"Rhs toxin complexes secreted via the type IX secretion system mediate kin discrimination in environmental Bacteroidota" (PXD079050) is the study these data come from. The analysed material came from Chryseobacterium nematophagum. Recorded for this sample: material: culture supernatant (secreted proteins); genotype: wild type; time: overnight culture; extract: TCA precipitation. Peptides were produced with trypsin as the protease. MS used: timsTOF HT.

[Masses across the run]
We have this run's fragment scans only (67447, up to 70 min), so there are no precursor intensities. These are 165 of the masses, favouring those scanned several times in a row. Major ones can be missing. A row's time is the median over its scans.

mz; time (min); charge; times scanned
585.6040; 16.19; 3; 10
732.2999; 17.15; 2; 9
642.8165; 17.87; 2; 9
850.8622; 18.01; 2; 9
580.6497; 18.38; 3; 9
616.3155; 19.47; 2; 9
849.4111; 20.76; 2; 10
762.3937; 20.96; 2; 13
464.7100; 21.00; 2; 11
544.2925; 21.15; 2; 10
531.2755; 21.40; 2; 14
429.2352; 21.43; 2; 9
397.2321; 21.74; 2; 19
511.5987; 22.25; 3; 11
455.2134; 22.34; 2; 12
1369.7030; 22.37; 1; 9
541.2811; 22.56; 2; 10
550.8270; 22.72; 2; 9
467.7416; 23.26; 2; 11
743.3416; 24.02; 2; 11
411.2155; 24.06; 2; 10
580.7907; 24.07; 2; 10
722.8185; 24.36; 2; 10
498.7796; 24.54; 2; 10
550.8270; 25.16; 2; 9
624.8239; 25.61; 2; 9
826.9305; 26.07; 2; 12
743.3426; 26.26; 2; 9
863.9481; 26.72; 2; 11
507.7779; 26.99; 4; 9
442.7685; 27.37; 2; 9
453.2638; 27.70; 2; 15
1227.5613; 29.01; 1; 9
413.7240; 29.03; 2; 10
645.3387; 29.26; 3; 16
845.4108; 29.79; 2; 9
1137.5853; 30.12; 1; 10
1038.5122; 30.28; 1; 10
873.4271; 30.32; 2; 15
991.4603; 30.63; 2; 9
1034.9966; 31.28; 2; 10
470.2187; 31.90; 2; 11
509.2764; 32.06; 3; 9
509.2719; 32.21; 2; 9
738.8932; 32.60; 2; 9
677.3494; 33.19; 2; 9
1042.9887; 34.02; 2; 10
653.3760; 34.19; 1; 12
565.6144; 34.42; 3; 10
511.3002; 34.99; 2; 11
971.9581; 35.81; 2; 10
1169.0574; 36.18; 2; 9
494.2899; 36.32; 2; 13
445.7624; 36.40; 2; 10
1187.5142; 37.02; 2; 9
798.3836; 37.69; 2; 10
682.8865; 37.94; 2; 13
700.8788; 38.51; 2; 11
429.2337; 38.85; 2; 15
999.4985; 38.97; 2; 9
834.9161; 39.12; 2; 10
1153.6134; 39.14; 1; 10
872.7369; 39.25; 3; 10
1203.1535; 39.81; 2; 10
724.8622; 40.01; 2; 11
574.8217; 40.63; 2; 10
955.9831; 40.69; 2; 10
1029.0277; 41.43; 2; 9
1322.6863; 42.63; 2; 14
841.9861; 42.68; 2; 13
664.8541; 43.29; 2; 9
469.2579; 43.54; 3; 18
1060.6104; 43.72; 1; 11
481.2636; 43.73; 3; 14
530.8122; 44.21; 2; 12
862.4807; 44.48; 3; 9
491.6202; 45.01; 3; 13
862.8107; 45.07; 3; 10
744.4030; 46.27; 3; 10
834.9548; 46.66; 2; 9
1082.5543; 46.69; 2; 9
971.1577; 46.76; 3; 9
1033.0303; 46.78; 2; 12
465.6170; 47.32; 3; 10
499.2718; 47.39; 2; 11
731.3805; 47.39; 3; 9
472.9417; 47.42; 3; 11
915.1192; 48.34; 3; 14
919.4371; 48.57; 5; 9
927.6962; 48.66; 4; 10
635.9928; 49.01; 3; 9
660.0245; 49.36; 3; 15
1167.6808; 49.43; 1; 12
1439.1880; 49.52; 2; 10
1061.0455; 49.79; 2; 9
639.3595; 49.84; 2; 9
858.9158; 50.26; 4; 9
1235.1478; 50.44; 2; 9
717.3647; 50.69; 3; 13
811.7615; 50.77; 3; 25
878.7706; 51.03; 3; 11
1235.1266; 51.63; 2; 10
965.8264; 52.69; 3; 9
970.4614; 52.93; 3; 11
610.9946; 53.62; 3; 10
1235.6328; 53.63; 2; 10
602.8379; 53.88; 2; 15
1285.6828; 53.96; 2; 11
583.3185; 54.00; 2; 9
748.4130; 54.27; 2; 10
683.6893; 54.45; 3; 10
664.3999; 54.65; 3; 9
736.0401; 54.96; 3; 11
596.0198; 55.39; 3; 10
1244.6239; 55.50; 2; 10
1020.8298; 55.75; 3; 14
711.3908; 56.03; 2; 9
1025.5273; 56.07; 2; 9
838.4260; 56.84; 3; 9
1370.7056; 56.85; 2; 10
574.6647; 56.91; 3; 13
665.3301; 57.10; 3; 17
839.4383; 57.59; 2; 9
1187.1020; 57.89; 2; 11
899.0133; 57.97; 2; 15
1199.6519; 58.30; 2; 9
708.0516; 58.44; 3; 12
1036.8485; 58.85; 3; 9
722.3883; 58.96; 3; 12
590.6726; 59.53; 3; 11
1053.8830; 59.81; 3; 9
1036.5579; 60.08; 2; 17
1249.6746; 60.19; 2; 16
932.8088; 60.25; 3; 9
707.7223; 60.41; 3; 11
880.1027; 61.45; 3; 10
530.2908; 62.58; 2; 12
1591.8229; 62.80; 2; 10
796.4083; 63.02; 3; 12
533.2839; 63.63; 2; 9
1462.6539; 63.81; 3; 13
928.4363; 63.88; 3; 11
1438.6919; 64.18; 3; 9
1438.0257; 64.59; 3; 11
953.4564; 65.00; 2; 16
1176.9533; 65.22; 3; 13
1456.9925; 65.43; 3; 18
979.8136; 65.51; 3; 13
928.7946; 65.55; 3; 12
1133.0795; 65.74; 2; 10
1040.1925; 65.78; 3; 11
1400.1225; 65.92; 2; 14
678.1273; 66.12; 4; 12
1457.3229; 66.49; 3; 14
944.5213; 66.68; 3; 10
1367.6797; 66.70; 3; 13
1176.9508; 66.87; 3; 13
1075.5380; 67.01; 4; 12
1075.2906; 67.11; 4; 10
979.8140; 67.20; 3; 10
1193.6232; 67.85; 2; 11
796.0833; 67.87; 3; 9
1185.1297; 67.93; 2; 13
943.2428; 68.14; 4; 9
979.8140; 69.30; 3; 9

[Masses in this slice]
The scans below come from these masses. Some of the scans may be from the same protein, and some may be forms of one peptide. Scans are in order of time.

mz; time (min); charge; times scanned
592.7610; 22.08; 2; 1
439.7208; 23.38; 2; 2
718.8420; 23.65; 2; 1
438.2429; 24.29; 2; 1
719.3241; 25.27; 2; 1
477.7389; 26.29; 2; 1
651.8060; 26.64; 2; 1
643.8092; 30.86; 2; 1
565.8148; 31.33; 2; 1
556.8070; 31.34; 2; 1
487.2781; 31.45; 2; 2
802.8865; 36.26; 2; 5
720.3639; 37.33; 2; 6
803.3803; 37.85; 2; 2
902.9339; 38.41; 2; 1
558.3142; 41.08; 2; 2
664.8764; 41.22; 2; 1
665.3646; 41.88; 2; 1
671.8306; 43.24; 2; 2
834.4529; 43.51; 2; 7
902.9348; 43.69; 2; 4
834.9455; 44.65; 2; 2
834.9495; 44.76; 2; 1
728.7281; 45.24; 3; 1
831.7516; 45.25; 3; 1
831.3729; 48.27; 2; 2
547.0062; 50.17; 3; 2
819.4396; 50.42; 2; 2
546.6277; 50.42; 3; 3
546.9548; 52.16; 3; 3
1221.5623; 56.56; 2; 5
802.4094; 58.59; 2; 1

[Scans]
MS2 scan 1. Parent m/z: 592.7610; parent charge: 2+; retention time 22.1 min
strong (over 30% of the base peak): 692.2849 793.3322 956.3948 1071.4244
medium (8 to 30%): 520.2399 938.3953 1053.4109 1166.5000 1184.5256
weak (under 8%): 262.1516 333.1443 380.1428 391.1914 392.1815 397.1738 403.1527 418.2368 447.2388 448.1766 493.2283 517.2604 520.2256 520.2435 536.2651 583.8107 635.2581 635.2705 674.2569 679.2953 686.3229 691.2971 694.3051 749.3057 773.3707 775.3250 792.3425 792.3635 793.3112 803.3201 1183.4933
Peptide call: LDYTGN[Deamidated]EESR
Match confidence: secure, 99%
Could also be: none in contention
From: Type IX secretion system protein PorV domain-containing protein (D1631_08170, A0A3M7LDE2)
Fragment ions: {"y2": 262.15, "internal DYT": 380.14, "y3": 391.19, "b3": 392.18, "y7(2+)": 397.17, "b4": 493.23, "y4": 520.24, "y5": 635.26, "y6": 692.28, "y7-H2O": 775.33, "y7": 793.33, "y8-H2O": 938.40, "y8": 956.39, "y9-H2O": 1053.41, "y9": 1071.42}

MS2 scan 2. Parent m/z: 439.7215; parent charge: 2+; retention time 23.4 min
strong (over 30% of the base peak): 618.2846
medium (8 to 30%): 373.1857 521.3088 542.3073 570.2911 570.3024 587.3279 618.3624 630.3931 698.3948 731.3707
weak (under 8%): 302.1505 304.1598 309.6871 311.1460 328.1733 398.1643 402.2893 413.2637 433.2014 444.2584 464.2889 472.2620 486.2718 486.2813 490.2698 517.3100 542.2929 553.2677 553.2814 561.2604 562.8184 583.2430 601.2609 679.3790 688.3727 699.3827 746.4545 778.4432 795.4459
Peptide call: FLGQEER
Match confidence: secure, 99%
Could also be: none in contention
From: Type IX secretion system protein PorV domain-containing protein (D1631_08170, A0A3M7LDE2)
Fragment ions: {"y2": 304.16, "y3": 433.20, "y4": 561.26, "y5-NH3": 601.26, "y5": 618.28, "y6": 731.37}
Likely interfering peptide: GNRLEKPGFAVK, charge 3, m/z 439.25; its peaks: b3 328.17, y5 521.31, y6 618.36, b6 698.39, y7 746.45, b7 795.45

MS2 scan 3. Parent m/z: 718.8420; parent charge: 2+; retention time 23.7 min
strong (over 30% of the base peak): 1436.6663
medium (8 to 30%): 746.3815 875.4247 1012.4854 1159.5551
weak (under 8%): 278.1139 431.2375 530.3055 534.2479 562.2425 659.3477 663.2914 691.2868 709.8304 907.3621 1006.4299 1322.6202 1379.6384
Peptide call: GGYFHESEVQGAR
Match confidence: probable, 90%
Could also be: none in contention
From: Type IX secretion system protein PorV domain-containing protein (D1631_08170, A0A3M7LDE2)
Fragment ions: {"b3": 278.11, "y4": 431.24, "y5": 530.31, "a5": 534.25, "b5": 562.24, "y6": 659.35, "a6": 663.29, "b6": 691.29, "prec-H2O(2+)": 709.83, "y7": 746.38, "y8": 875.42, "b8": 907.36, "b9": 1006.43, "y9": 1012.49, "y10": 1159.56, "y11": 1322.62, "y12": 1379.64, "prec": 1436.67}

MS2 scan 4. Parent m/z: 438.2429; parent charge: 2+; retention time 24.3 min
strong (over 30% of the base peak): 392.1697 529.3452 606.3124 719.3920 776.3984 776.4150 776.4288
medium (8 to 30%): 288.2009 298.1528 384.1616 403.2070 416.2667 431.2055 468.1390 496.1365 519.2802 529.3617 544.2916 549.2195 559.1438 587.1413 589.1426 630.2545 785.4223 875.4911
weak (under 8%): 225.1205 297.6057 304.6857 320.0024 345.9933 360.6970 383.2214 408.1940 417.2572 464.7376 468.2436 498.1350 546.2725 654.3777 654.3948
Peptide call: VGISVEGSK
Match confidence: probable, 95%
Could also be: none in contention
From: Type IX secretion system protein PorV domain-containing protein (D1631_08170, A0A3M7LDE2)
Fragment ions: {"y5": 519.28, "y6": 606.31, "y7": 719.39, "y8": 776.42}

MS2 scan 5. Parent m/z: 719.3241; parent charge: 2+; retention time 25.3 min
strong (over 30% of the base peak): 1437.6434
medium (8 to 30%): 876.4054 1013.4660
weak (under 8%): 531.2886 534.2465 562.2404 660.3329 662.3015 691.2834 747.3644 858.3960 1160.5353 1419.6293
Compared with scan 3, the neutral mass is about 0.96 Da heavier. Recurring here: that scan's b5 and b6. Moved by the same mass: scan 3's y8 to 876.41, y9 to 1013.47, y10 to 1160.54.
Peptide call: GGYFHESEVQ[Deamidated]GAR
Match confidence: probable, 95%
Could also be: none in contention
From: Type IX secretion system protein PorV domain-containing protein (D1631_08170, A0A3M7LDE2)
Fragment ions: {"y5": 531.29, "a5": 534.25, "b5": 562.24, "y6": 660.33, "y11(2+)": 662.30, "b6": 691.28, "y7": 747.36, "y8-H2O": 858.40, "y8": 876.41, "y9": 1013.47, "y10": 1160.54, "prec": 1437.64}

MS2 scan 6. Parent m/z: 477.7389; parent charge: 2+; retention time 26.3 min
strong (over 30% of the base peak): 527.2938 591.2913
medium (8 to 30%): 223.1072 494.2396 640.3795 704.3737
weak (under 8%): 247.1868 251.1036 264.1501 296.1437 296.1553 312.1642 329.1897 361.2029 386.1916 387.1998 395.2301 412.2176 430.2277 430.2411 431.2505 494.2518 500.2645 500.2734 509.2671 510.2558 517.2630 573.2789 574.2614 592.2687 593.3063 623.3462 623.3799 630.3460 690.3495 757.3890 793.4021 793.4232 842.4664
Peptide call: SYLPTM[Oxidation]AR
Match confidence: probable, 90%
Could also be: none in contention
From: Type IX secretion system protein PorV domain-containing protein (D1631_08170, A0A3M7LDE2)
Fragment ions: {"a2": 223.11, "b2": 251.10, "y5-CH4SO(2+)": 264.15, "y5(2+)": 296.16, "y4-CH4SO": 430.24, "y4": 494.24, "y5-CH4SO": 527.29, "y5-H2O": 573.28, "y5-NH3": 574.26, "y5": 591.29, "y6-CH4SO": 640.38, "y6": 704.37}

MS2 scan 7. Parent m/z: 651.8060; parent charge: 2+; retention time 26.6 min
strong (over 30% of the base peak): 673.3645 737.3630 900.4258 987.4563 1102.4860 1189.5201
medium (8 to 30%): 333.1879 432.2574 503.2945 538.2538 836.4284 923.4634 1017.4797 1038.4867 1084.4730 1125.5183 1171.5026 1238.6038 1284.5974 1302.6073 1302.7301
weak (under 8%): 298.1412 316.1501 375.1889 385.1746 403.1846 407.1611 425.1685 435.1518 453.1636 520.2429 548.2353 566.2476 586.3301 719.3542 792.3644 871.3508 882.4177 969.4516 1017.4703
Peptide call: LSDSYSM[Oxidation]AVTGR
Match confidence: secure, 99%
Could also be: none in contention
From: Type IX secretion system protein PorV domain-containing protein (D1631_08170, A0A3M7LDE2)
Fragment ions: {"b3-H2O": 298.14, "b3": 316.15, "y3": 333.19, "a4": 375.19, "b4-H2O": 385.17, "b4": 403.18, "y4": 432.26, "internal SDSY": 453.16, "y5": 503.29, "a5": 538.25, "b5-H2O": 548.24, "b5": 566.25, "y6-CH4SO": 586.33, "y7-CH4SO": 673.36, "y7-H2O": 719.35, "y7": 737.36, "y8-CH4SO": 836.43, "b8": 871.35, "y8-H2O": 882.42, "y8": 900.43, "y9-CH4SO": 923.46, "y9-H2O": 969.45, "y9": 987.46, "y10-CH4SO": 1038.49, "y10-H2O": 1084.47, "y10": 1102.49, "y11-CH4SO": 1125.52, "y11-H2O": 1171.50, "y11": 1189.52, "prec": 1302.61}

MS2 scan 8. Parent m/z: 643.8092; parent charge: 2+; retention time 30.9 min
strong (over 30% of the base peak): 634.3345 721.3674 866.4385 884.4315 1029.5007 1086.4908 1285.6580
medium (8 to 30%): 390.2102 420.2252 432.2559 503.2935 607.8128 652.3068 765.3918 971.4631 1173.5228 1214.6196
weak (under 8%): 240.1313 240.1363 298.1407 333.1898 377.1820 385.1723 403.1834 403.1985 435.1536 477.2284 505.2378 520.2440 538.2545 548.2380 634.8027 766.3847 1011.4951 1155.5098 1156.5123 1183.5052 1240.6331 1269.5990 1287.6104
Relative to scan 7, the neutral mass is about 15.99 Da lighter. Recurring here: scan 7's b4, y3, y4 and y5. Shifted by that mass: scan 7's y7 to 721.37, y8 to 884.43, y9 to 971.46, y10 to 1086.49, y11 to 1173.52.
Peptide call: LSDSYSMAVTGR
Match confidence: secure, 99%
Could also be: none in contention
From: Type IX secretion system protein PorV domain-containing protein (D1631_08170, A0A3M7LDE2)
Fragment ions: {"b3-H2O": 298.14, "y3": 333.19, "b4-H2O": 385.17, "b4": 403.18, "internal MAVT": 403.20, "y4": 432.26, "y9-H2O(2+)": 477.23, "y5": 503.29, "b5-H2O": 548.24, "y6": 634.33, "prec-H2O(2+)": 634.80, "y7": 721.37, "y8": 884.43, "y9": 971.46, "y10": 1086.49, "y11-H2O": 1155.51, "y11-H2O 13C": 1156.51, "y11": 1173.52}

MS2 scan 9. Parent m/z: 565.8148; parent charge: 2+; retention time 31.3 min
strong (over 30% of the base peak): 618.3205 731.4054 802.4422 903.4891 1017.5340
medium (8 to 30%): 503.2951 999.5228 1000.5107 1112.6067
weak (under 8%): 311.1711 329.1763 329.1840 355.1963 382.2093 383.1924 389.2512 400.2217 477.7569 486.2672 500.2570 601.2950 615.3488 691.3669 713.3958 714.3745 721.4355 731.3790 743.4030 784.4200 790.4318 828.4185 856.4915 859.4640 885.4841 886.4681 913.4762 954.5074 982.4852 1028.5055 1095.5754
Peptide call: INTALDNTLR
Match confidence: secure, 99%
Could also be: none in contention
From: Type IX secretion system protein PorV domain-containing protein (D1631_08170, A0A3M7LDE2)
Fragment ions: {"b3-H2O": 311.17, "b3": 329.18, "b4-H2O": 382.21, "b4-NH3": 383.19, "y3": 389.25, "b4": 400.22, "y4-NH3": 486.27, "y4": 503.30, "y5-NH3": 601.30, "y5": 618.32, "y6-H2O": 713.40, "y6-NH3": 714.37, "y6": 731.41, "y7": 802.44, "y8-H2O": 885.48, "y8-NH3": 886.47, "y8": 903.49, "y9-H2O": 999.52, "y9-NH3": 1000.51, "y9": 1017.53}

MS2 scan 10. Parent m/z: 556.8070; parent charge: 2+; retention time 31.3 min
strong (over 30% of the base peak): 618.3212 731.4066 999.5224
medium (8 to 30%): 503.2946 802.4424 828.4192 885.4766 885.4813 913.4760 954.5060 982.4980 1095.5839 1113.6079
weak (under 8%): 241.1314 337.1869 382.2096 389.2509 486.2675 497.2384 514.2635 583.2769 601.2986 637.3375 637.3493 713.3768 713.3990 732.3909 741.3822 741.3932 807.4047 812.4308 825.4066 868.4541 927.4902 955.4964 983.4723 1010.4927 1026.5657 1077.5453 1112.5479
Compared with scan 9, the neutral mass is about 18.02 Da lighter. The peaks in common include scan 9's y3, y4, y5, y6 and y7. Moved by the same mass: scan 9's b4 to 382.21, y8 to 885.48, y9 to 999.52.
Peptide call: INT[Dehydrated]ALDNTLR
Match confidence: probable, 90%
Could also be: none in contention
From: Type IX secretion system protein PorV domain-containing protein (D1631_08170, A0A3M7LDE2)
Fragment ions: {"b4": 382.21, "y3": 389.25, "y4-NH3": 486.27, "y4": 503.29, "y5-NH3": 601.30, "y5": 618.32, "y6-H2O": 713.40, "y6": 731.41, "y7": 802.44, "b8-H2O": 807.40, "b8": 825.41, "y8-NH3": 868.45, "y8": 885.48, "y9-NH3": 982.50, "y9": 999.52}

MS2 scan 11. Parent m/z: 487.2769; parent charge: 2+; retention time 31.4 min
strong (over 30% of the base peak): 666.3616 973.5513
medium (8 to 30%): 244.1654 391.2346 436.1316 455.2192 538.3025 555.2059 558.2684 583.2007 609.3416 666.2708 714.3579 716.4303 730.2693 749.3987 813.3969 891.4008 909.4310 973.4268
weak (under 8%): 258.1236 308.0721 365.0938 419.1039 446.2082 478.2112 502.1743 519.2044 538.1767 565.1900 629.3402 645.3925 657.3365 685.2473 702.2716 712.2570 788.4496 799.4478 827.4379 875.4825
Peptide call: unidentified

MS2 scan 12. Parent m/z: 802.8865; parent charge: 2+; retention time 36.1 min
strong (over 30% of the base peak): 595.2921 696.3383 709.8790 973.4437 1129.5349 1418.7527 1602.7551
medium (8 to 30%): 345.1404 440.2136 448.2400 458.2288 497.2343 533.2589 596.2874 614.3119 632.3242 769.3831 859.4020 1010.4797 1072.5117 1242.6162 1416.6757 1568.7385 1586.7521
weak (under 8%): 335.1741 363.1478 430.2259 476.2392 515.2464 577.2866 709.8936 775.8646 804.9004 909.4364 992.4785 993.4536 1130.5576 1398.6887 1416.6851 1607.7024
Peptide call: TSSSLGVNYTPYMGK
Match confidence: secure, 99%
Could also be: none in contention
From: Type IX secretion system protein PorV domain-containing protein (D1631_08170, A0A3M7LDE2)
Fragment ions: {"y3": 335.17, "b4-H2O": 345.14, "b4": 363.15, "a5": 448.24, "b5-H2O": 458.23, "b5": 476.24, "b6-H2O": 515.25, "b6": 533.26, "y5": 595.29, "b7-H2O": 614.31, "b7": 632.32, "y6": 696.34, "y7": 859.40, "b9": 909.44, "y8": 973.44, "b10-H2O": 992.48, "b10-NH3": 993.45, "b10": 1010.48, "y9": 1072.51, "y10": 1129.53, "y11": 1242.62, "y13": 1416.69}

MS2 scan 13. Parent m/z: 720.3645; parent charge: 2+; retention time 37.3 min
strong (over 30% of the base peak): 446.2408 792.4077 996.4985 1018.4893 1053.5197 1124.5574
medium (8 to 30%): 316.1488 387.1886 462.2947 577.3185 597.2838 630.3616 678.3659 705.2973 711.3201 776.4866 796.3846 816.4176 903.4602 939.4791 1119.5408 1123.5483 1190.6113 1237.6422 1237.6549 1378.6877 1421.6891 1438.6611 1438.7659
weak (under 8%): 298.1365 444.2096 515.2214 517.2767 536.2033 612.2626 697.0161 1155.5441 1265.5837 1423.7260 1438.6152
Peptide call: SDLAGGFNTDTTLK
Match confidence: probable, 90%
Could also be: none in contention
From: Type IX secretion system protein PorV domain-containing protein (D1631_08170, A0A3M7LDE2)
Fragment ions: {"b3-H2O": 298.14, "b3": 316.15, "b4": 387.19, "b5": 444.21, "y4": 462.29, "y5": 577.32, "y6": 678.37, "y7": 792.41, "y8": 939.48, "y9": 996.50, "y10": 1053.52, "y11": 1124.56, "y12": 1237.64}

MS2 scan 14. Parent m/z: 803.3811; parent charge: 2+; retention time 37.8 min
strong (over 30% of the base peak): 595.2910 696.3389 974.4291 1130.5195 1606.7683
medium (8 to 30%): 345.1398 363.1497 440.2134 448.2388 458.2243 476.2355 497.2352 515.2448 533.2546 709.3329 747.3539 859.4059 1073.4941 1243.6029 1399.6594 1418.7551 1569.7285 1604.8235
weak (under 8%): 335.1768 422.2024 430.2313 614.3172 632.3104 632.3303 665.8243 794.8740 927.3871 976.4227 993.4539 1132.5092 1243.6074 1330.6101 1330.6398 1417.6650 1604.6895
Against scan 12, the neutral mass is about 0.99 Da heavier. Recurring here: scan 12's b4, b5, b6, b7, y3, y5, y6 and y7. Shifted by that mass: scan 12's y8 to 974.43, y9 to 1073.49, y10 to 1130.52, y11 to 1243.60, y13 to 1417.67.
Peptide call: TSSSLGVN[Deamidated]YTPYMGK
Match confidence: secure, 99%
Could also be: none in contention
From: Type IX secretion system protein PorV domain-containing protein (D1631_08170, A0A3M7LDE2)
Fragment ions: {"y3": 335.18, "b4-H2O": 345.14, "b4": 363.15, "a5": 448.24, "b5-H2O": 458.22, "b5": 476.24, "b6-H2O": 515.24, "b6": 533.25, "y5": 595.29, "b7-H2O": 614.32, "b7": 632.33, "y12(2+)": 665.82, "y6": 696.34, "y13(2+)": 709.33, "b8": 747.35, "prec-NH3(2+)": 794.87, "y7": 859.41, "y8": 974.43, "b10-H2O": 993.45, "y9": 1073.49, "y10": 1130.52, "y11": 1243.60, "y12": 1330.64, "y13-H2O": 1399.66, "y13": 1417.67}

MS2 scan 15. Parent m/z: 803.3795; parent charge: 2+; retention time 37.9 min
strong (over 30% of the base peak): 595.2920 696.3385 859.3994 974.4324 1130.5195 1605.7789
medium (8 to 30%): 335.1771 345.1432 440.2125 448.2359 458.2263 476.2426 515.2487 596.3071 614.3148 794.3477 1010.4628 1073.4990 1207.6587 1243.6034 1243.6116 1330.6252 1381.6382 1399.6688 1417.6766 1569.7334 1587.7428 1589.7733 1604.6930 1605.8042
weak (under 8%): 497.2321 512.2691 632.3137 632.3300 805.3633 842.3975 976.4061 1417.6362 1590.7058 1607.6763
Same precursor as scan 14 and at about the same time. The peaks in common include scan 14's y6, y7, y8, y9, y10, y11, y12 and y13.
Peptide call: TSSSLGVN[Deamidated]YTPYMGK
Match confidence: secure, 99%
Could also be: none in contention
From: Type IX secretion system protein PorV domain-containing protein (D1631_08170, A0A3M7LDE2)
Fragment ions: {"y3": 335.18, "b4-H2O": 345.14, "b5-H2O": 458.23, "b5": 476.24, "b6-H2O": 515.25, "y5": 595.29, "b7-H2O": 614.31, "b7": 632.33, "y6": 696.34, "y7": 859.40, "y8": 974.43, "y9": 1073.50, "y10": 1130.52, "y11": 1243.60, "y12": 1330.63, "y13-H2O": 1399.67, "y13": 1417.68}

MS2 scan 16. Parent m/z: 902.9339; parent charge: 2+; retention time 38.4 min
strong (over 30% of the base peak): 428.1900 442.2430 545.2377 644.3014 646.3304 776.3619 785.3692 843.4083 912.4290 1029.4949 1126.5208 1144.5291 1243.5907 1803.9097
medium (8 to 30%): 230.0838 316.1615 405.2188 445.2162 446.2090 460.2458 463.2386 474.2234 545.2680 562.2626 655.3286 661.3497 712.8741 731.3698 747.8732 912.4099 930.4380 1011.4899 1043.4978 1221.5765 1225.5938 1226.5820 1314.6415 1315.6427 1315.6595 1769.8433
Peptide call: AANSFAVDVSGYYTSPR
Match confidence: probable, 90%
Could also be: none in contention
From: Type IX secretion system protein PorV domain-containing protein (D1631_08170, A0A3M7LDE2)
Fragment ions: {"y4-H2O": 442.24, "y4": 460.25, "b6-NH3": 545.24, "b6": 562.26, "b7-NH3": 644.30, "b8": 776.36, "y7": 843.41, "y8-H2O": 912.43, "y8": 930.44, "y9-H2O": 1011.49, "y9": 1029.49, "y10-H2O": 1126.52, "y10": 1144.53, "y11-H2O": 1225.59, "y11-NH3": 1226.58, "y11": 1243.59, "y12": 1314.64, "y12 13C": 1315.64}

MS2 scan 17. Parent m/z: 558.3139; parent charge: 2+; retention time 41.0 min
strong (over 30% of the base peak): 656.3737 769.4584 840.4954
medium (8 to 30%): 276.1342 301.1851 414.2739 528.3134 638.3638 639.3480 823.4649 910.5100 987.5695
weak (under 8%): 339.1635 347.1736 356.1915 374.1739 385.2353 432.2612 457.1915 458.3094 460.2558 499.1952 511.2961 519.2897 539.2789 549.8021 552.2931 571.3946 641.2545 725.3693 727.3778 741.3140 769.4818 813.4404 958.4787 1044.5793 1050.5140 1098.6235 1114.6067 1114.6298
Peptide call: AGFAIQNLGPK
Match confidence: secure, 99%
Could also be: none in contention
From: Type IX secretion system protein PorV domain-containing protein (D1631_08170, A0A3M7LDE2)
Fragment ions: {"b3": 276.13, "y3": 301.19, "b4": 347.17, "internal IQN": 356.19, "y7(2+)": 385.24, "y4": 414.27, "a5": 432.26, "b5": 460.26, "y5-NH3": 511.30, "y5": 528.31, "prec-NH3(2+)": 549.80, "y6-NH3": 639.35, "y6": 656.37, "y7": 769.46, "y8-NH3": 823.46, "y8": 840.50, "y9": 987.57, "y10": 1044.58}

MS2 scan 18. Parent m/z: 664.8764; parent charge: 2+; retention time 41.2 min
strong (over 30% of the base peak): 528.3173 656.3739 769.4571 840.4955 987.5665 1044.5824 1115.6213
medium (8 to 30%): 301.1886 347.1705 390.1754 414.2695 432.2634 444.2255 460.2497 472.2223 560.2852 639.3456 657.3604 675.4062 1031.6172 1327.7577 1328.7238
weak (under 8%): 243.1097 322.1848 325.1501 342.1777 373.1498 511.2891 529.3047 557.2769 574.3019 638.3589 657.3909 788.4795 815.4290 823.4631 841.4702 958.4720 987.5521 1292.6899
Relative to scan 17, this peptide measures about 213.12 Da heavier. Recurring here: scan 17's y3, y4, y5, y6, y7, y8, y9 and y10. Shifted by that mass: scan 17's b4 to 560.29 (b6 here).
Peptide call: VNAGFAIQNLGPK
Match confidence: secure, 99%
Could also be: none in contention
From: Type IX secretion system protein PorV domain-containing protein (D1631_08170, A0A3M7LDE2)
Fragment ions: {"internal QN": 243.11, "y3": 301.19, "b4-NH3": 325.15, "b4": 342.18, "internal AGFA": 347.17, "internal NAGF": 390.18, "y4": 414.27, "b5-NH3": 472.22, "y5-NH3": 511.29, "y5": 528.32, "b6": 560.29, "y6-NH3": 639.35, "y6": 656.37, "y7": 769.46, "y8-NH3": 823.46, "y8": 840.50, "y9": 987.57, "y10": 1044.58, "y11": 1115.62}

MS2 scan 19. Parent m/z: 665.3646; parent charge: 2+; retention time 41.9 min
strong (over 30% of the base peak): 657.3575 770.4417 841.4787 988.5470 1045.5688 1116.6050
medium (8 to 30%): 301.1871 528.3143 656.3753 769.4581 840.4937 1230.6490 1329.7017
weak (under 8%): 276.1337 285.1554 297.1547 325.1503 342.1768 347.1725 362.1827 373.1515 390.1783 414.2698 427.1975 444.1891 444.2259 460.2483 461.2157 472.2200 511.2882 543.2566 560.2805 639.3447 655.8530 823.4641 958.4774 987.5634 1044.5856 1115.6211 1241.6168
Compared with scan 18, this peptide measures about 0.98 Da heavier. Shared peaks include scan 18's b4, b6, y3, y4 and y5. Shifted by that mass: that scan's y6 to 657.36, y7 to 770.44, y8 to 841.48, y9 to 988.55, y10 to 1045.57.
Peptide call: VNAGFAIQ[Deamidated]NLGPK
Match confidence: secure, 99%
Could also be: none in contention
From: Type IX secretion system protein PorV domain-containing protein (D1631_08170, A0A3M7LDE2)
Fragment ions: {"internal AGF": 276.13, "b3": 285.16, "y3": 301.19, "b4-NH3": 325.15, "b4": 342.18, "internal AGFA": 347.17, "internal NAGF": 390.18, "y4": 414.27, "b5-NH3": 472.22, "y5-NH3": 511.29, "y5": 528.31, "b6-NH3": 543.26, "b6": 560.28, "y6": 657.36, "y7": 770.44, "y8": 841.48, "y9": 988.55, "y10": 1045.57, "y11": 1116.61, "y12": 1230.65}

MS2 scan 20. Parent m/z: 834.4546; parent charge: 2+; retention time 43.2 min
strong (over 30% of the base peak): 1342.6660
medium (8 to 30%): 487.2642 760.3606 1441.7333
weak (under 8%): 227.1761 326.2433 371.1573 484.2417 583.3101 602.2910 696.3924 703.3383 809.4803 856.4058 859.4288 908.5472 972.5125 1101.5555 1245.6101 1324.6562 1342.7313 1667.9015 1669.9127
Peptide call: LLVPGSELVGTDPNTR
Match confidence: secure, 99%
Could also be: none in contention
From: Type IX secretion system protein PorV domain-containing protein (D1631_08170, A0A3M7LDE2)
Fragment ions: {"b2": 227.18, "b3": 326.24, "internal PGSE": 371.16, "internal PGSEL": 484.24, "y4": 487.26, "internal PGSELV": 583.31, "y5": 602.29, "b7": 696.39, "y6": 703.34, "y7": 760.36, "b8": 809.48, "y8": 859.43, "b9": 908.55, "y9": 972.51, "y10": 1101.56, "y12": 1245.61, "y13-H2O": 1324.66, "y13": 1342.67, "y14": 1441.73, "prec": 1667.90}

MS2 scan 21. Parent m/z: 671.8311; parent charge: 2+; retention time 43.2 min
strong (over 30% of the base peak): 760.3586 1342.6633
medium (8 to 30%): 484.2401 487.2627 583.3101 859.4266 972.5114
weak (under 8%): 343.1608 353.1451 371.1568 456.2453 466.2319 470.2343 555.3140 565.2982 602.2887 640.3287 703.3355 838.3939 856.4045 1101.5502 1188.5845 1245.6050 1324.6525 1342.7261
Relative to scan 20, the neutral mass is about 325.25 Da lighter. The peaks in common include scan 20's y4, y5, y6, y7, y8, y9, y10 and y12. Shifted by that mass: scan 20's b8 to 484.24 (b5 here), b9 to 583.31 (b6 here).
Peptide call: PGSELVGTDPNTR
Match confidence: secure, 99%
Could also be: none in contention
From: Type IX secretion system protein PorV domain-containing protein (D1631_08170, A0A3M7LDE2)
Fragment ions: {"a4": 343.16, "b4-H2O": 353.15, "b4": 371.16, "a5": 456.25, "b5-H2O": 466.23, "y4-NH3": 470.23, "b5": 484.24, "y4": 487.26, "a6": 555.31, "b6-H2O": 565.30, "b6": 583.31, "y5": 602.29, "b7": 640.33, "y6": 703.34, "y7": 760.36, "b9-H2O": 838.39, "b9": 856.40, "y8": 859.43, "y9": 972.51, "y10": 1101.55, "y11": 1188.58, "y12": 1245.61, "prec": 1342.66}

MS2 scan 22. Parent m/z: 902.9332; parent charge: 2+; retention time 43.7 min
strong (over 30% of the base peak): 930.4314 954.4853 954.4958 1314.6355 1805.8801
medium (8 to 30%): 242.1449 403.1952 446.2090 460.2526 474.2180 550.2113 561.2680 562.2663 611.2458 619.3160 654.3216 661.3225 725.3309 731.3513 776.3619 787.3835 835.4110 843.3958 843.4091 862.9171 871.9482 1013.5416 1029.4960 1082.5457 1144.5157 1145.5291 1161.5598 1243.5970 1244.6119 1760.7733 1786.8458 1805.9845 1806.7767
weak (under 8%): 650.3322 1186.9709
The same precursor as scan 16, but 5 min later. Recurring here: that scan's b8, y4, y7, y8, y9, y10, y11 and y12.
Peptide call: AANSFAVDVSGYYTSPR
Match confidence: secure, 99%
Could also be: none in contention
From: Type IX secretion system protein PorV domain-containing protein (D1631_08170, A0A3M7LDE2)
Fragment ions: {"y4": 460.25, "b6": 562.27, "b7": 661.32, "y13(2+)": 731.35, "b8": 776.36, "y7": 843.40, "y8": 930.43, "y9": 1029.50, "y10": 1144.52, "y11": 1243.60, "y12": 1314.64}

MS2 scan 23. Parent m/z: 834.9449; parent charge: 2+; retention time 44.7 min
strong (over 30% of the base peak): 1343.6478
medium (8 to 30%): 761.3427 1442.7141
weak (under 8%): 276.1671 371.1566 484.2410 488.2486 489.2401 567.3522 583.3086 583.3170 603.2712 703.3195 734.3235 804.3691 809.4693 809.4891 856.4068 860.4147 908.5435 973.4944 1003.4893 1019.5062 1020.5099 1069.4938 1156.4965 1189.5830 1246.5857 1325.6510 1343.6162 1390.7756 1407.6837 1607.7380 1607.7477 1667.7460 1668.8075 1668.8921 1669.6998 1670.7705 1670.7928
Compared with scan 20, this peptide measures about 0.98 Da heavier. The peaks in common include scan 20's b8 and b9. Shifted by that mass: scan 20's y4 to 488.25, y5 to 603.27, y7 to 761.34, y8 to 860.41, y9 to 973.49.
Peptide call: LLVPGSELVGTDPN[Deamidated]TR
Match confidence: secure, 98%
Could also be: none in contention
From: Type IX secretion system protein PorV domain-containing protein (D1631_08170, A0A3M7LDE2)
Fragment ions: {"y2": 276.17, "internal PGSE": 371.16, "internal PGSEL": 484.24, "y4": 488.25, "b6": 567.35, "internal PGSELV": 583.31, "y5": 603.27, "y7": 761.34, "b8": 809.47, "y8": 860.41, "b9": 908.54, "y9": 973.49, "y11": 1189.58, "y12": 1246.59, "y13-H2O": 1325.65, "y13": 1343.65, "y14": 1442.71, "prec": 1668.89}

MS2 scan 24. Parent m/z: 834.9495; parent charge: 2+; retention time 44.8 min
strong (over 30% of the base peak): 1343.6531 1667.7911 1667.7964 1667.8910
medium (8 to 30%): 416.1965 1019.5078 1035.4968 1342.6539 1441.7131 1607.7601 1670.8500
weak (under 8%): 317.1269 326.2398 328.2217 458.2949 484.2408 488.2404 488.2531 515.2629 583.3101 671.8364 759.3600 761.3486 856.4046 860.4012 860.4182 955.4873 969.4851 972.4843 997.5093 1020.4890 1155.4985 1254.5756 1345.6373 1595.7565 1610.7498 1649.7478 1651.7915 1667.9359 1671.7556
Same precursor as scan 23 and at about the same time. Recurring here: that scan's y4, y7, y8 and y13.
Peptide call: LLVPGSELVGTDPN[Deamidated]TR
Match confidence: uncertain, 55%
Could also be: LLVPGSELVGTDPNTR[Deamidated] (outside chance, 5%); anything else (uncertain, 40%)
From: Type IX secretion system protein PorV domain-containing protein (D1631_08170, A0A3M7LDE2), if the peptide is right
Fragment ions for the leading candidate: {"internal PGSEL": 484.24, "y4": 488.25, "internal PGSELV": 583.31, "y7": 761.35, "y8": 860.42, "y9-H2O": 955.49, "y13": 1343.65}

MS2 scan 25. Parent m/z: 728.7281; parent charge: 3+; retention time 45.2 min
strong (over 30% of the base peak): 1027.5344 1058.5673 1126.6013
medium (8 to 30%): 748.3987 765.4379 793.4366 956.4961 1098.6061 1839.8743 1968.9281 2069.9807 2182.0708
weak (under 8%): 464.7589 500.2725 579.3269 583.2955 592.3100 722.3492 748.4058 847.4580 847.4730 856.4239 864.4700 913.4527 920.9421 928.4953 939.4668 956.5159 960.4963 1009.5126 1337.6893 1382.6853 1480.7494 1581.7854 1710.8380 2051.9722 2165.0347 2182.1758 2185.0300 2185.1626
Peptide call: PNTRNPIYAVPNVGVMSGIGK
Match confidence: probable, 90%
Could also be: none in contention
From: Type IX secretion system protein PorV domain-containing protein (D1631_08170, A0A3M7LDE2)
Fragment ions: {"y12(2+)": 579.33, "b5": 583.30, "y6": 592.31, "y8": 748.40, "a7": 765.44, "b7": 793.44, "y9": 847.47, "a8": 928.50, "b8-NH3": 939.47, "b8": 956.50, "b9-H2O": 1009.51, "b9": 1027.53, "y11": 1058.57, "a10": 1098.61, "b10": 1126.60, "b12": 1337.69}

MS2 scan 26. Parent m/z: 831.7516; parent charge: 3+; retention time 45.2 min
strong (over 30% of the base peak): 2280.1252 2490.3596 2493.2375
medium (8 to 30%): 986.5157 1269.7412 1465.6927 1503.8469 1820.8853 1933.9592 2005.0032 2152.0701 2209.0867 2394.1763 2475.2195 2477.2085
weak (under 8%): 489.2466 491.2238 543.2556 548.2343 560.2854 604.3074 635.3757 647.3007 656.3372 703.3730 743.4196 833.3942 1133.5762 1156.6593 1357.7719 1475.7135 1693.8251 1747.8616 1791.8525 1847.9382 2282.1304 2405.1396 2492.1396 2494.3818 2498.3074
Relative to scan 18, this peptide measures about 1164.49 Da heavier. Shared peaks include scan 18's b6. Moved by the same mass: scan 18's y3 to 1465.69 (y13 here), y6 to 1820.89 (y16 here), y7 to 1933.96 (y17 here), y8 to 2005.00 (y18 here), y9 to 2152.07 (y19 here).
Peptide call: VNAGFAIQNLGPKLDYTGNEESR
Match confidence: probable, 90%
Could also be: none in contention
From: Type IX secretion system protein PorV domain-containing protein (D1631_08170, A0A3M7LDE2)
Fragment ions: {"b5": 489.25, "b6-NH3": 543.26, "b6": 560.29, "y11-H2O(2+)": 647.30, "b7-NH3": 656.34, "y13": 1465.69, "y16": 1820.89, "y17": 1933.96, "y18": 2005.00, "y19": 2152.07, "y20": 2209.09, "y21": 2280.13, "y22": 2394.18, "prec": 2493.24}
Likely interfering peptide: KLAASEKSEVIISFPNSEGILEK, charge 3, m/z 830.46; its peaks: y9 986.52, b11 1156.66, b12 1269.74, b14 1503.85

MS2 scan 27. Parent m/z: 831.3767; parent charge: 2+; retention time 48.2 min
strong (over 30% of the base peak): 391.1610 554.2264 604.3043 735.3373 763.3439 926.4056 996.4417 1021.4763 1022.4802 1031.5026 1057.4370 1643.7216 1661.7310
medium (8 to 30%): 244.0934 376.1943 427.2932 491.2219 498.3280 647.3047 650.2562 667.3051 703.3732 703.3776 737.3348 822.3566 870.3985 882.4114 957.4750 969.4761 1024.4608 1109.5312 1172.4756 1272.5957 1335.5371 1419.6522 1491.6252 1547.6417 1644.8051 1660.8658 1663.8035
Peptide call: LGVGYDMYLDDMNR
Match confidence: secure, 99%
Could also be: none in contention
From: Type IX secretion system protein PorV domain-containing protein (D1631_08170, A0A3M7LDE2)
Fragment ions: {"y5": 650.26, "y6": 763.34, "prec-H2O(2+)": 822.36, "y7": 926.41, "y8": 1057.44, "y9": 1172.48, "y10": 1335.54, "y12": 1491.63, "prec": 1661.73}

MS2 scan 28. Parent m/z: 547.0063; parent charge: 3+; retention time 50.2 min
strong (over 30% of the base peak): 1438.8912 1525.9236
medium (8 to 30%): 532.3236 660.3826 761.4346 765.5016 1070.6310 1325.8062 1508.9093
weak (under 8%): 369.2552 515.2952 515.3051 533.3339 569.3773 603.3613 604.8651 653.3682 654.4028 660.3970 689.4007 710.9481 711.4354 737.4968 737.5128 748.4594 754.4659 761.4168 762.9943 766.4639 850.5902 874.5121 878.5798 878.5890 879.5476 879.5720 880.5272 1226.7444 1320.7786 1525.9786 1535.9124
Peptide call: LSLVRPVLTGAPFLR
Match confidence: secure, 99%
Could also be: none in contention
From: Type IX secretion system protein PorV domain-containing protein (D1631_08170, A0A3M7LDE2)
Fragment ions: {"y4-NH3": 515.30, "y4": 532.32, "b5": 569.38, "y5": 603.36, "y11-H2O(2+)": 604.87, "y12-H2O(2+)": 654.40, "y6": 660.38, "y13-H2O(2+)": 710.95, "y13-NH3(2+)": 711.44, "y14-H2O(2+)": 754.47, "y7": 761.43, "b7": 765.50, "a8": 850.59, "y8": 874.51, "b8": 878.58, "y10": 1070.63, "y11": 1226.74, "y12": 1325.81, "y13": 1438.89, "y14-NH3": 1508.91, "y14": 1525.92}

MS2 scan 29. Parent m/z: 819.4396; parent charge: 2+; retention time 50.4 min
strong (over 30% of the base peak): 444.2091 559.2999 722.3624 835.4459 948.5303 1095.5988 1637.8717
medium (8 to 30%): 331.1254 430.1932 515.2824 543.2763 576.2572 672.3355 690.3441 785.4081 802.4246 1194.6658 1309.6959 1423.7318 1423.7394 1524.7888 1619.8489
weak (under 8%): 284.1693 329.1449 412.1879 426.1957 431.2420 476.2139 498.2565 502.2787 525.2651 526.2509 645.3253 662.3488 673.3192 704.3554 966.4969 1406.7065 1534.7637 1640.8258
Peptide call: LTNDVFLLYGAFHK
Match confidence: secure, 99%
Could also be: none in contention
From: Type IX secretion system protein PorV domain-containing protein (D1631_08170, A0A3M7LDE2)
Fragment ions: {"y2": 284.17, "internal NDV": 329.14, "internal TND": 331.13, "b4-H2O": 426.20, "internal TNDV": 430.19, "y3": 431.24, "b4": 444.21, "internal NDVF": 476.21, "y4": 502.28, "a5": 515.28, "b5-H2O": 525.27, "b5-NH3": 526.25, "b5": 543.28, "y5": 559.30, "a6": 662.35, "b6-H2O": 672.34, "b6-NH3": 673.32, "b6": 690.34, "y6": 722.36, "y7": 835.45, "y8": 948.53, "y9": 1095.60, "y10": 1194.67, "y11": 1309.70, "y12-NH3": 1406.71, "y12": 1423.74, "y13": 1524.79, "prec": 1637.87}

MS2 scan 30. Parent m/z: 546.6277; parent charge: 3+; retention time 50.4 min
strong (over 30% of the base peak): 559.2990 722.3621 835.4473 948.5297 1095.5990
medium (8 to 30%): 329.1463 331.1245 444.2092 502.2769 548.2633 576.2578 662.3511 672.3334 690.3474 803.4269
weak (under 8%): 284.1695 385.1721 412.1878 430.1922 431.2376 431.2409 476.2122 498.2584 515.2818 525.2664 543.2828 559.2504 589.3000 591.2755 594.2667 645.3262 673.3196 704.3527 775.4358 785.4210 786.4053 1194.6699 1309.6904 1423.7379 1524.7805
Same neutral mass as scan 29, at another charge and at about the same time. The peaks in common include that scan's y6, y7, y8, y9, y10, y11, y12 and y13.
Peptide call: LTNDVFLLYGAFHK
Match confidence: secure, 99%
Could also be: none in contention
From: Type IX secretion system protein PorV domain-containing protein (D1631_08170, A0A3M7LDE2)
Fragment ions: {"y2": 284.17, "internal NDV": 329.15, "internal TND": 331.12, "internal TNDV": 430.19, "y3": 431.24, "b4": 444.21, "internal NDVF": 476.21, "y4": 502.28, "a5": 515.28, "b5-H2O": 525.27, "b5": 543.28, "y5": 559.30, "a6": 662.35, "b6-H2O": 672.33, "b6-NH3": 673.32, "b6": 690.35, "y6": 722.36, "a7": 775.44, "b7-H2O": 785.42, "b7-NH3": 786.41, "b7": 803.43, "y7": 835.45, "y8": 948.53, "y9": 1095.60, "y10": 1194.67, "y11": 1309.69, "y12": 1423.74, "y13": 1524.78}

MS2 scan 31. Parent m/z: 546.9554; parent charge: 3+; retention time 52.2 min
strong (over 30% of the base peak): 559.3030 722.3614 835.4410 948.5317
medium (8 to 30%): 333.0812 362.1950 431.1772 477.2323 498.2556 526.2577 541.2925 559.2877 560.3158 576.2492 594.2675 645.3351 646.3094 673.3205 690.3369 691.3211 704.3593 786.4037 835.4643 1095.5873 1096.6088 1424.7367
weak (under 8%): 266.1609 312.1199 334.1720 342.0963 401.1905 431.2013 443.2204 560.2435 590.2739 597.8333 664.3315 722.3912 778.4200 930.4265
Compared with scan 29, this peptide measures about 0.98 Da heavier. The peaks in common include that scan's y5, y6, y7, y8 and y9. Moved by the same mass: scan 29's b6 to 691.32, y12 to 1424.74.
Peptide call: LTN[Deamidated]DVFLLYGAFHK
Match confidence: probable, 90%
Could also be: none in contention
From: Type IX secretion system protein PorV domain-containing protein (D1631_08170, A0A3M7LDE2)
Fragment ions: {"y2-H2O": 266.16, "internal LYG": 334.17, "internal TN[Deamidated]DV": 431.18, "b5-H2O": 526.26, "y5": 559.30, "y10(2+)": 597.83, "b6-H2O": 673.32, "b6": 691.32, "y12-NH3(2+)": 704.36, "y6": 722.36, "b7-H2O": 786.40, "y7": 835.44, "y8": 948.53, "y9": 1095.59, "y12": 1424.74}

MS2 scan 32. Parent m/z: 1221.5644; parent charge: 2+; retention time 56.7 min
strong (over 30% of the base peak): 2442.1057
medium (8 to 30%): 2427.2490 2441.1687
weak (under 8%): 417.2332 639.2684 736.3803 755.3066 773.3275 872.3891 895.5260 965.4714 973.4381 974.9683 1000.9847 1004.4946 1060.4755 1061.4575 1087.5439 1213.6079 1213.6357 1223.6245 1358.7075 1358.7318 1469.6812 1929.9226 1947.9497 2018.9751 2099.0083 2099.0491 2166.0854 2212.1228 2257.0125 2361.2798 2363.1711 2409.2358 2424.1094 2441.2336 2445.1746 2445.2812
Peptide call: AGGMGDQGVVTSPDAFSQ[Deamidated]FWNAAK
Match confidence: uncertain, 50%
Could also be: AGGMGDQGVVTSPDAFSQFWNAAK with an M+1 precursor (outside chance, 30%); anything else (outside chance, 20%)
From: Type IX secretion system protein PorV domain-containing protein (D1631_08170, A0A3M7LDE2), if the peptide is right
Fragment ions for the leading candidate: {"y6": 736.38, "b9-H2O": 755.31, "b9": 773.33, "b10": 872.39, "b11": 973.44, "b12": 1060.48, "y13": 1469.68, "y21": 2257.01, "prec": 2442.11}

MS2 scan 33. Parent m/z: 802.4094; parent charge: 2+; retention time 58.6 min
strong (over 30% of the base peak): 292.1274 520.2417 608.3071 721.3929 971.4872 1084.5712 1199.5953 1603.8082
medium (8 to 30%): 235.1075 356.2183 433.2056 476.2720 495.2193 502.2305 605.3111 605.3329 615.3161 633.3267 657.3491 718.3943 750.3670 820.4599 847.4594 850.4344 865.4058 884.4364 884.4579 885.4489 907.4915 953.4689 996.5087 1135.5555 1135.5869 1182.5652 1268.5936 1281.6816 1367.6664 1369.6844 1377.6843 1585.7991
Peptide call: SFGLDISYLINM[Oxidation]SK
Match confidence: secure, 99%
Could also be: none in contention
From: Type IX secretion system protein PorV domain-containing protein (D1631_08170, A0A3M7LDE2)
Fragment ions: {"b2": 235.11, "b3": 292.13, "internal FGLD": 433.21, "y4": 495.22, "b5-H2O": 502.23, "b5": 520.24, "a6": 605.33, "y5": 608.31, "b6-H2O": 615.32, "b6": 633.33, "y6": 721.39, "y13-NH3(2+)": 750.37, "y7-CH4SO": 820.46, "b8-H2O": 865.41, "y7": 884.46, "y8-CH4SO": 907.49, "y8-H2O": 953.47, "y8": 971.49, "b9": 996.51, "y9": 1084.57, "y10-NH3": 1182.57, "y10": 1199.60, "y12": 1369.68, "prec": 1603.81}

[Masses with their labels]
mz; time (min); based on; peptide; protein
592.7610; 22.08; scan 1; LDYTGN[Deamidated]EESR; Type IX secretion system protein PorV domain-containing protein (A0A3M7LDE2)
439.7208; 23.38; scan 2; FLGQEER; Type IX secretion system protein PorV domain-containing protein (A0A3M7LDE2)
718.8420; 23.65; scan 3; GGYFHESEVQGAR; Type IX secretion system protein PorV domain-containing protein (A0A3M7LDE2)
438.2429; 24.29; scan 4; VGISVEGSK; Type IX secretion system protein PorV domain-containing protein (A0A3M7LDE2)
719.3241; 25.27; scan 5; GGYFHESEVQ[Deamidated]GAR; Type IX secretion system protein PorV domain-containing protein (A0A3M7LDE2)
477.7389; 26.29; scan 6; SYLPTM[Oxidation]AR; Type IX secretion system protein PorV domain-containing protein (A0A3M7LDE2)
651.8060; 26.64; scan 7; LSDSYSM[Oxidation]AVTGR; Type IX secretion system protein PorV domain-containing protein (A0A3M7LDE2)
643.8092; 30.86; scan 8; LSDSYSMAVTGR; Type IX secretion system protein PorV domain-containing protein (A0A3M7LDE2)
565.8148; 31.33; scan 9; INTALDNTLR; Type IX secretion system protein PorV domain-containing protein (A0A3M7LDE2)
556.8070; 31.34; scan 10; INT[Dehydrated]ALDNTLR; Type IX secretion system protein PorV domain-containing protein (A0A3M7LDE2)
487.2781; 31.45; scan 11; unlabelled; -
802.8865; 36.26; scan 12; TSSSLGVNYTPYMGK; Type IX secretion system protein PorV domain-containing protein (A0A3M7LDE2)
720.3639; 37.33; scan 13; SDLAGGFNTDTTLK; Type IX secretion system protein PorV domain-containing protein (A0A3M7LDE2)
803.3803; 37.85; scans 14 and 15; TSSSLGVN[Deamidated]YTPYMGK; Type IX secretion system protein PorV domain-containing protein (A0A3M7LDE2)
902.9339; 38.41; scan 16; AANSFAVDVSGYYTSPR; Type IX secretion system protein PorV domain-containing protein (A0A3M7LDE2)
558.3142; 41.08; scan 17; AGFAIQNLGPK; Type IX secretion system protein PorV domain-containing protein (A0A3M7LDE2)
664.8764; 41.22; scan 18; VNAGFAIQNLGPK; Type IX secretion system protein PorV domain-containing protein (A0A3M7LDE2)
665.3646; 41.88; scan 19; VNAGFAIQ[Deamidated]NLGPK; Type IX secretion system protein PorV domain-containing protein (A0A3M7LDE2)
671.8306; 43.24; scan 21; PGSELVGTDPNTR; Type IX secretion system protein PorV domain-containing protein (A0A3M7LDE2)
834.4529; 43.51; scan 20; LLVPGSELVGTDPNTR; Type IX secretion system protein PorV domain-containing protein (A0A3M7LDE2)
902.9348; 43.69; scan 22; AANSFAVDVSGYYTSPR; Type IX secretion system protein PorV domain-containing protein (A0A3M7LDE2)
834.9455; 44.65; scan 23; LLVPGSELVGTDPN[Deamidated]TR; Type IX secretion system protein PorV domain-containing protein (A0A3M7LDE2)
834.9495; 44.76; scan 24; LLVPGSELVGTDPN[Deamidated]TR (uncertain); Type IX secretion system protein PorV domain-containing protein (A0A3M7LDE2), if the peptide is right
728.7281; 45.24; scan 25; PNTRNPIYAVPNVGVMSGIGK; Type IX secretion system protein PorV domain-containing protein (A0A3M7LDE2)
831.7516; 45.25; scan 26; VNAGFAIQNLGPKLDYTGNEESR; Type IX secretion system protein PorV domain-containing protein (A0A3M7LDE2)
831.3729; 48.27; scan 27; LGVGYDMYLDDMNR; Type IX secretion system protein PorV domain-containing protein (A0A3M7LDE2)
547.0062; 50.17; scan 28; LSLVRPVLTGAPFLR; Type IX secretion system protein PorV domain-containing protein (A0A3M7LDE2)
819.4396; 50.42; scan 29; LTNDVFLLYGAFHK; Type IX secretion system protein PorV domain-containing protein (A0A3M7LDE2)
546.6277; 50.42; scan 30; LTNDVFLLYGAFHK; Type IX secretion system protein PorV domain-containing protein (A0A3M7LDE2)
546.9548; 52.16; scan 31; LTN[Deamidated]DVFLLYGAFHK; Type IX secretion system protein PorV domain-containing protein (A0A3M7LDE2)
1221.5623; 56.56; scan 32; AGGMGDQGVVTSPDAFSQ[Deamidated]FWNAAK (uncertain); Type IX secretion system protein PorV domain-containing protein (A0A3M7LDE2), if the peptide is right
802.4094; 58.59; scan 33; SFGLDISYLINM[Oxidation]SK; Type IX secretion system protein PorV domain-containing protein (A0A3M7LDE2)

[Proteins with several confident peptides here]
- Scans 1, 2, 3, 4, 5, 6, 7, 8, 9, 10, 12, 13, 14, 15, 16, 17, 18, 19, 20, 21, 22, 23, 25, 26, 27, 28, 29, 30, 31 and 33: 20 peptides of Type IX secretion system protein PorV domain-containing protein (D1631_08170, A0A3M7LDE2). These scans cover residues 24-38, 74-109, 155-166, 170-200, 211-297, 323-335 and 348-371 of its 387 residues. Scans 24 and 32 may belong here too.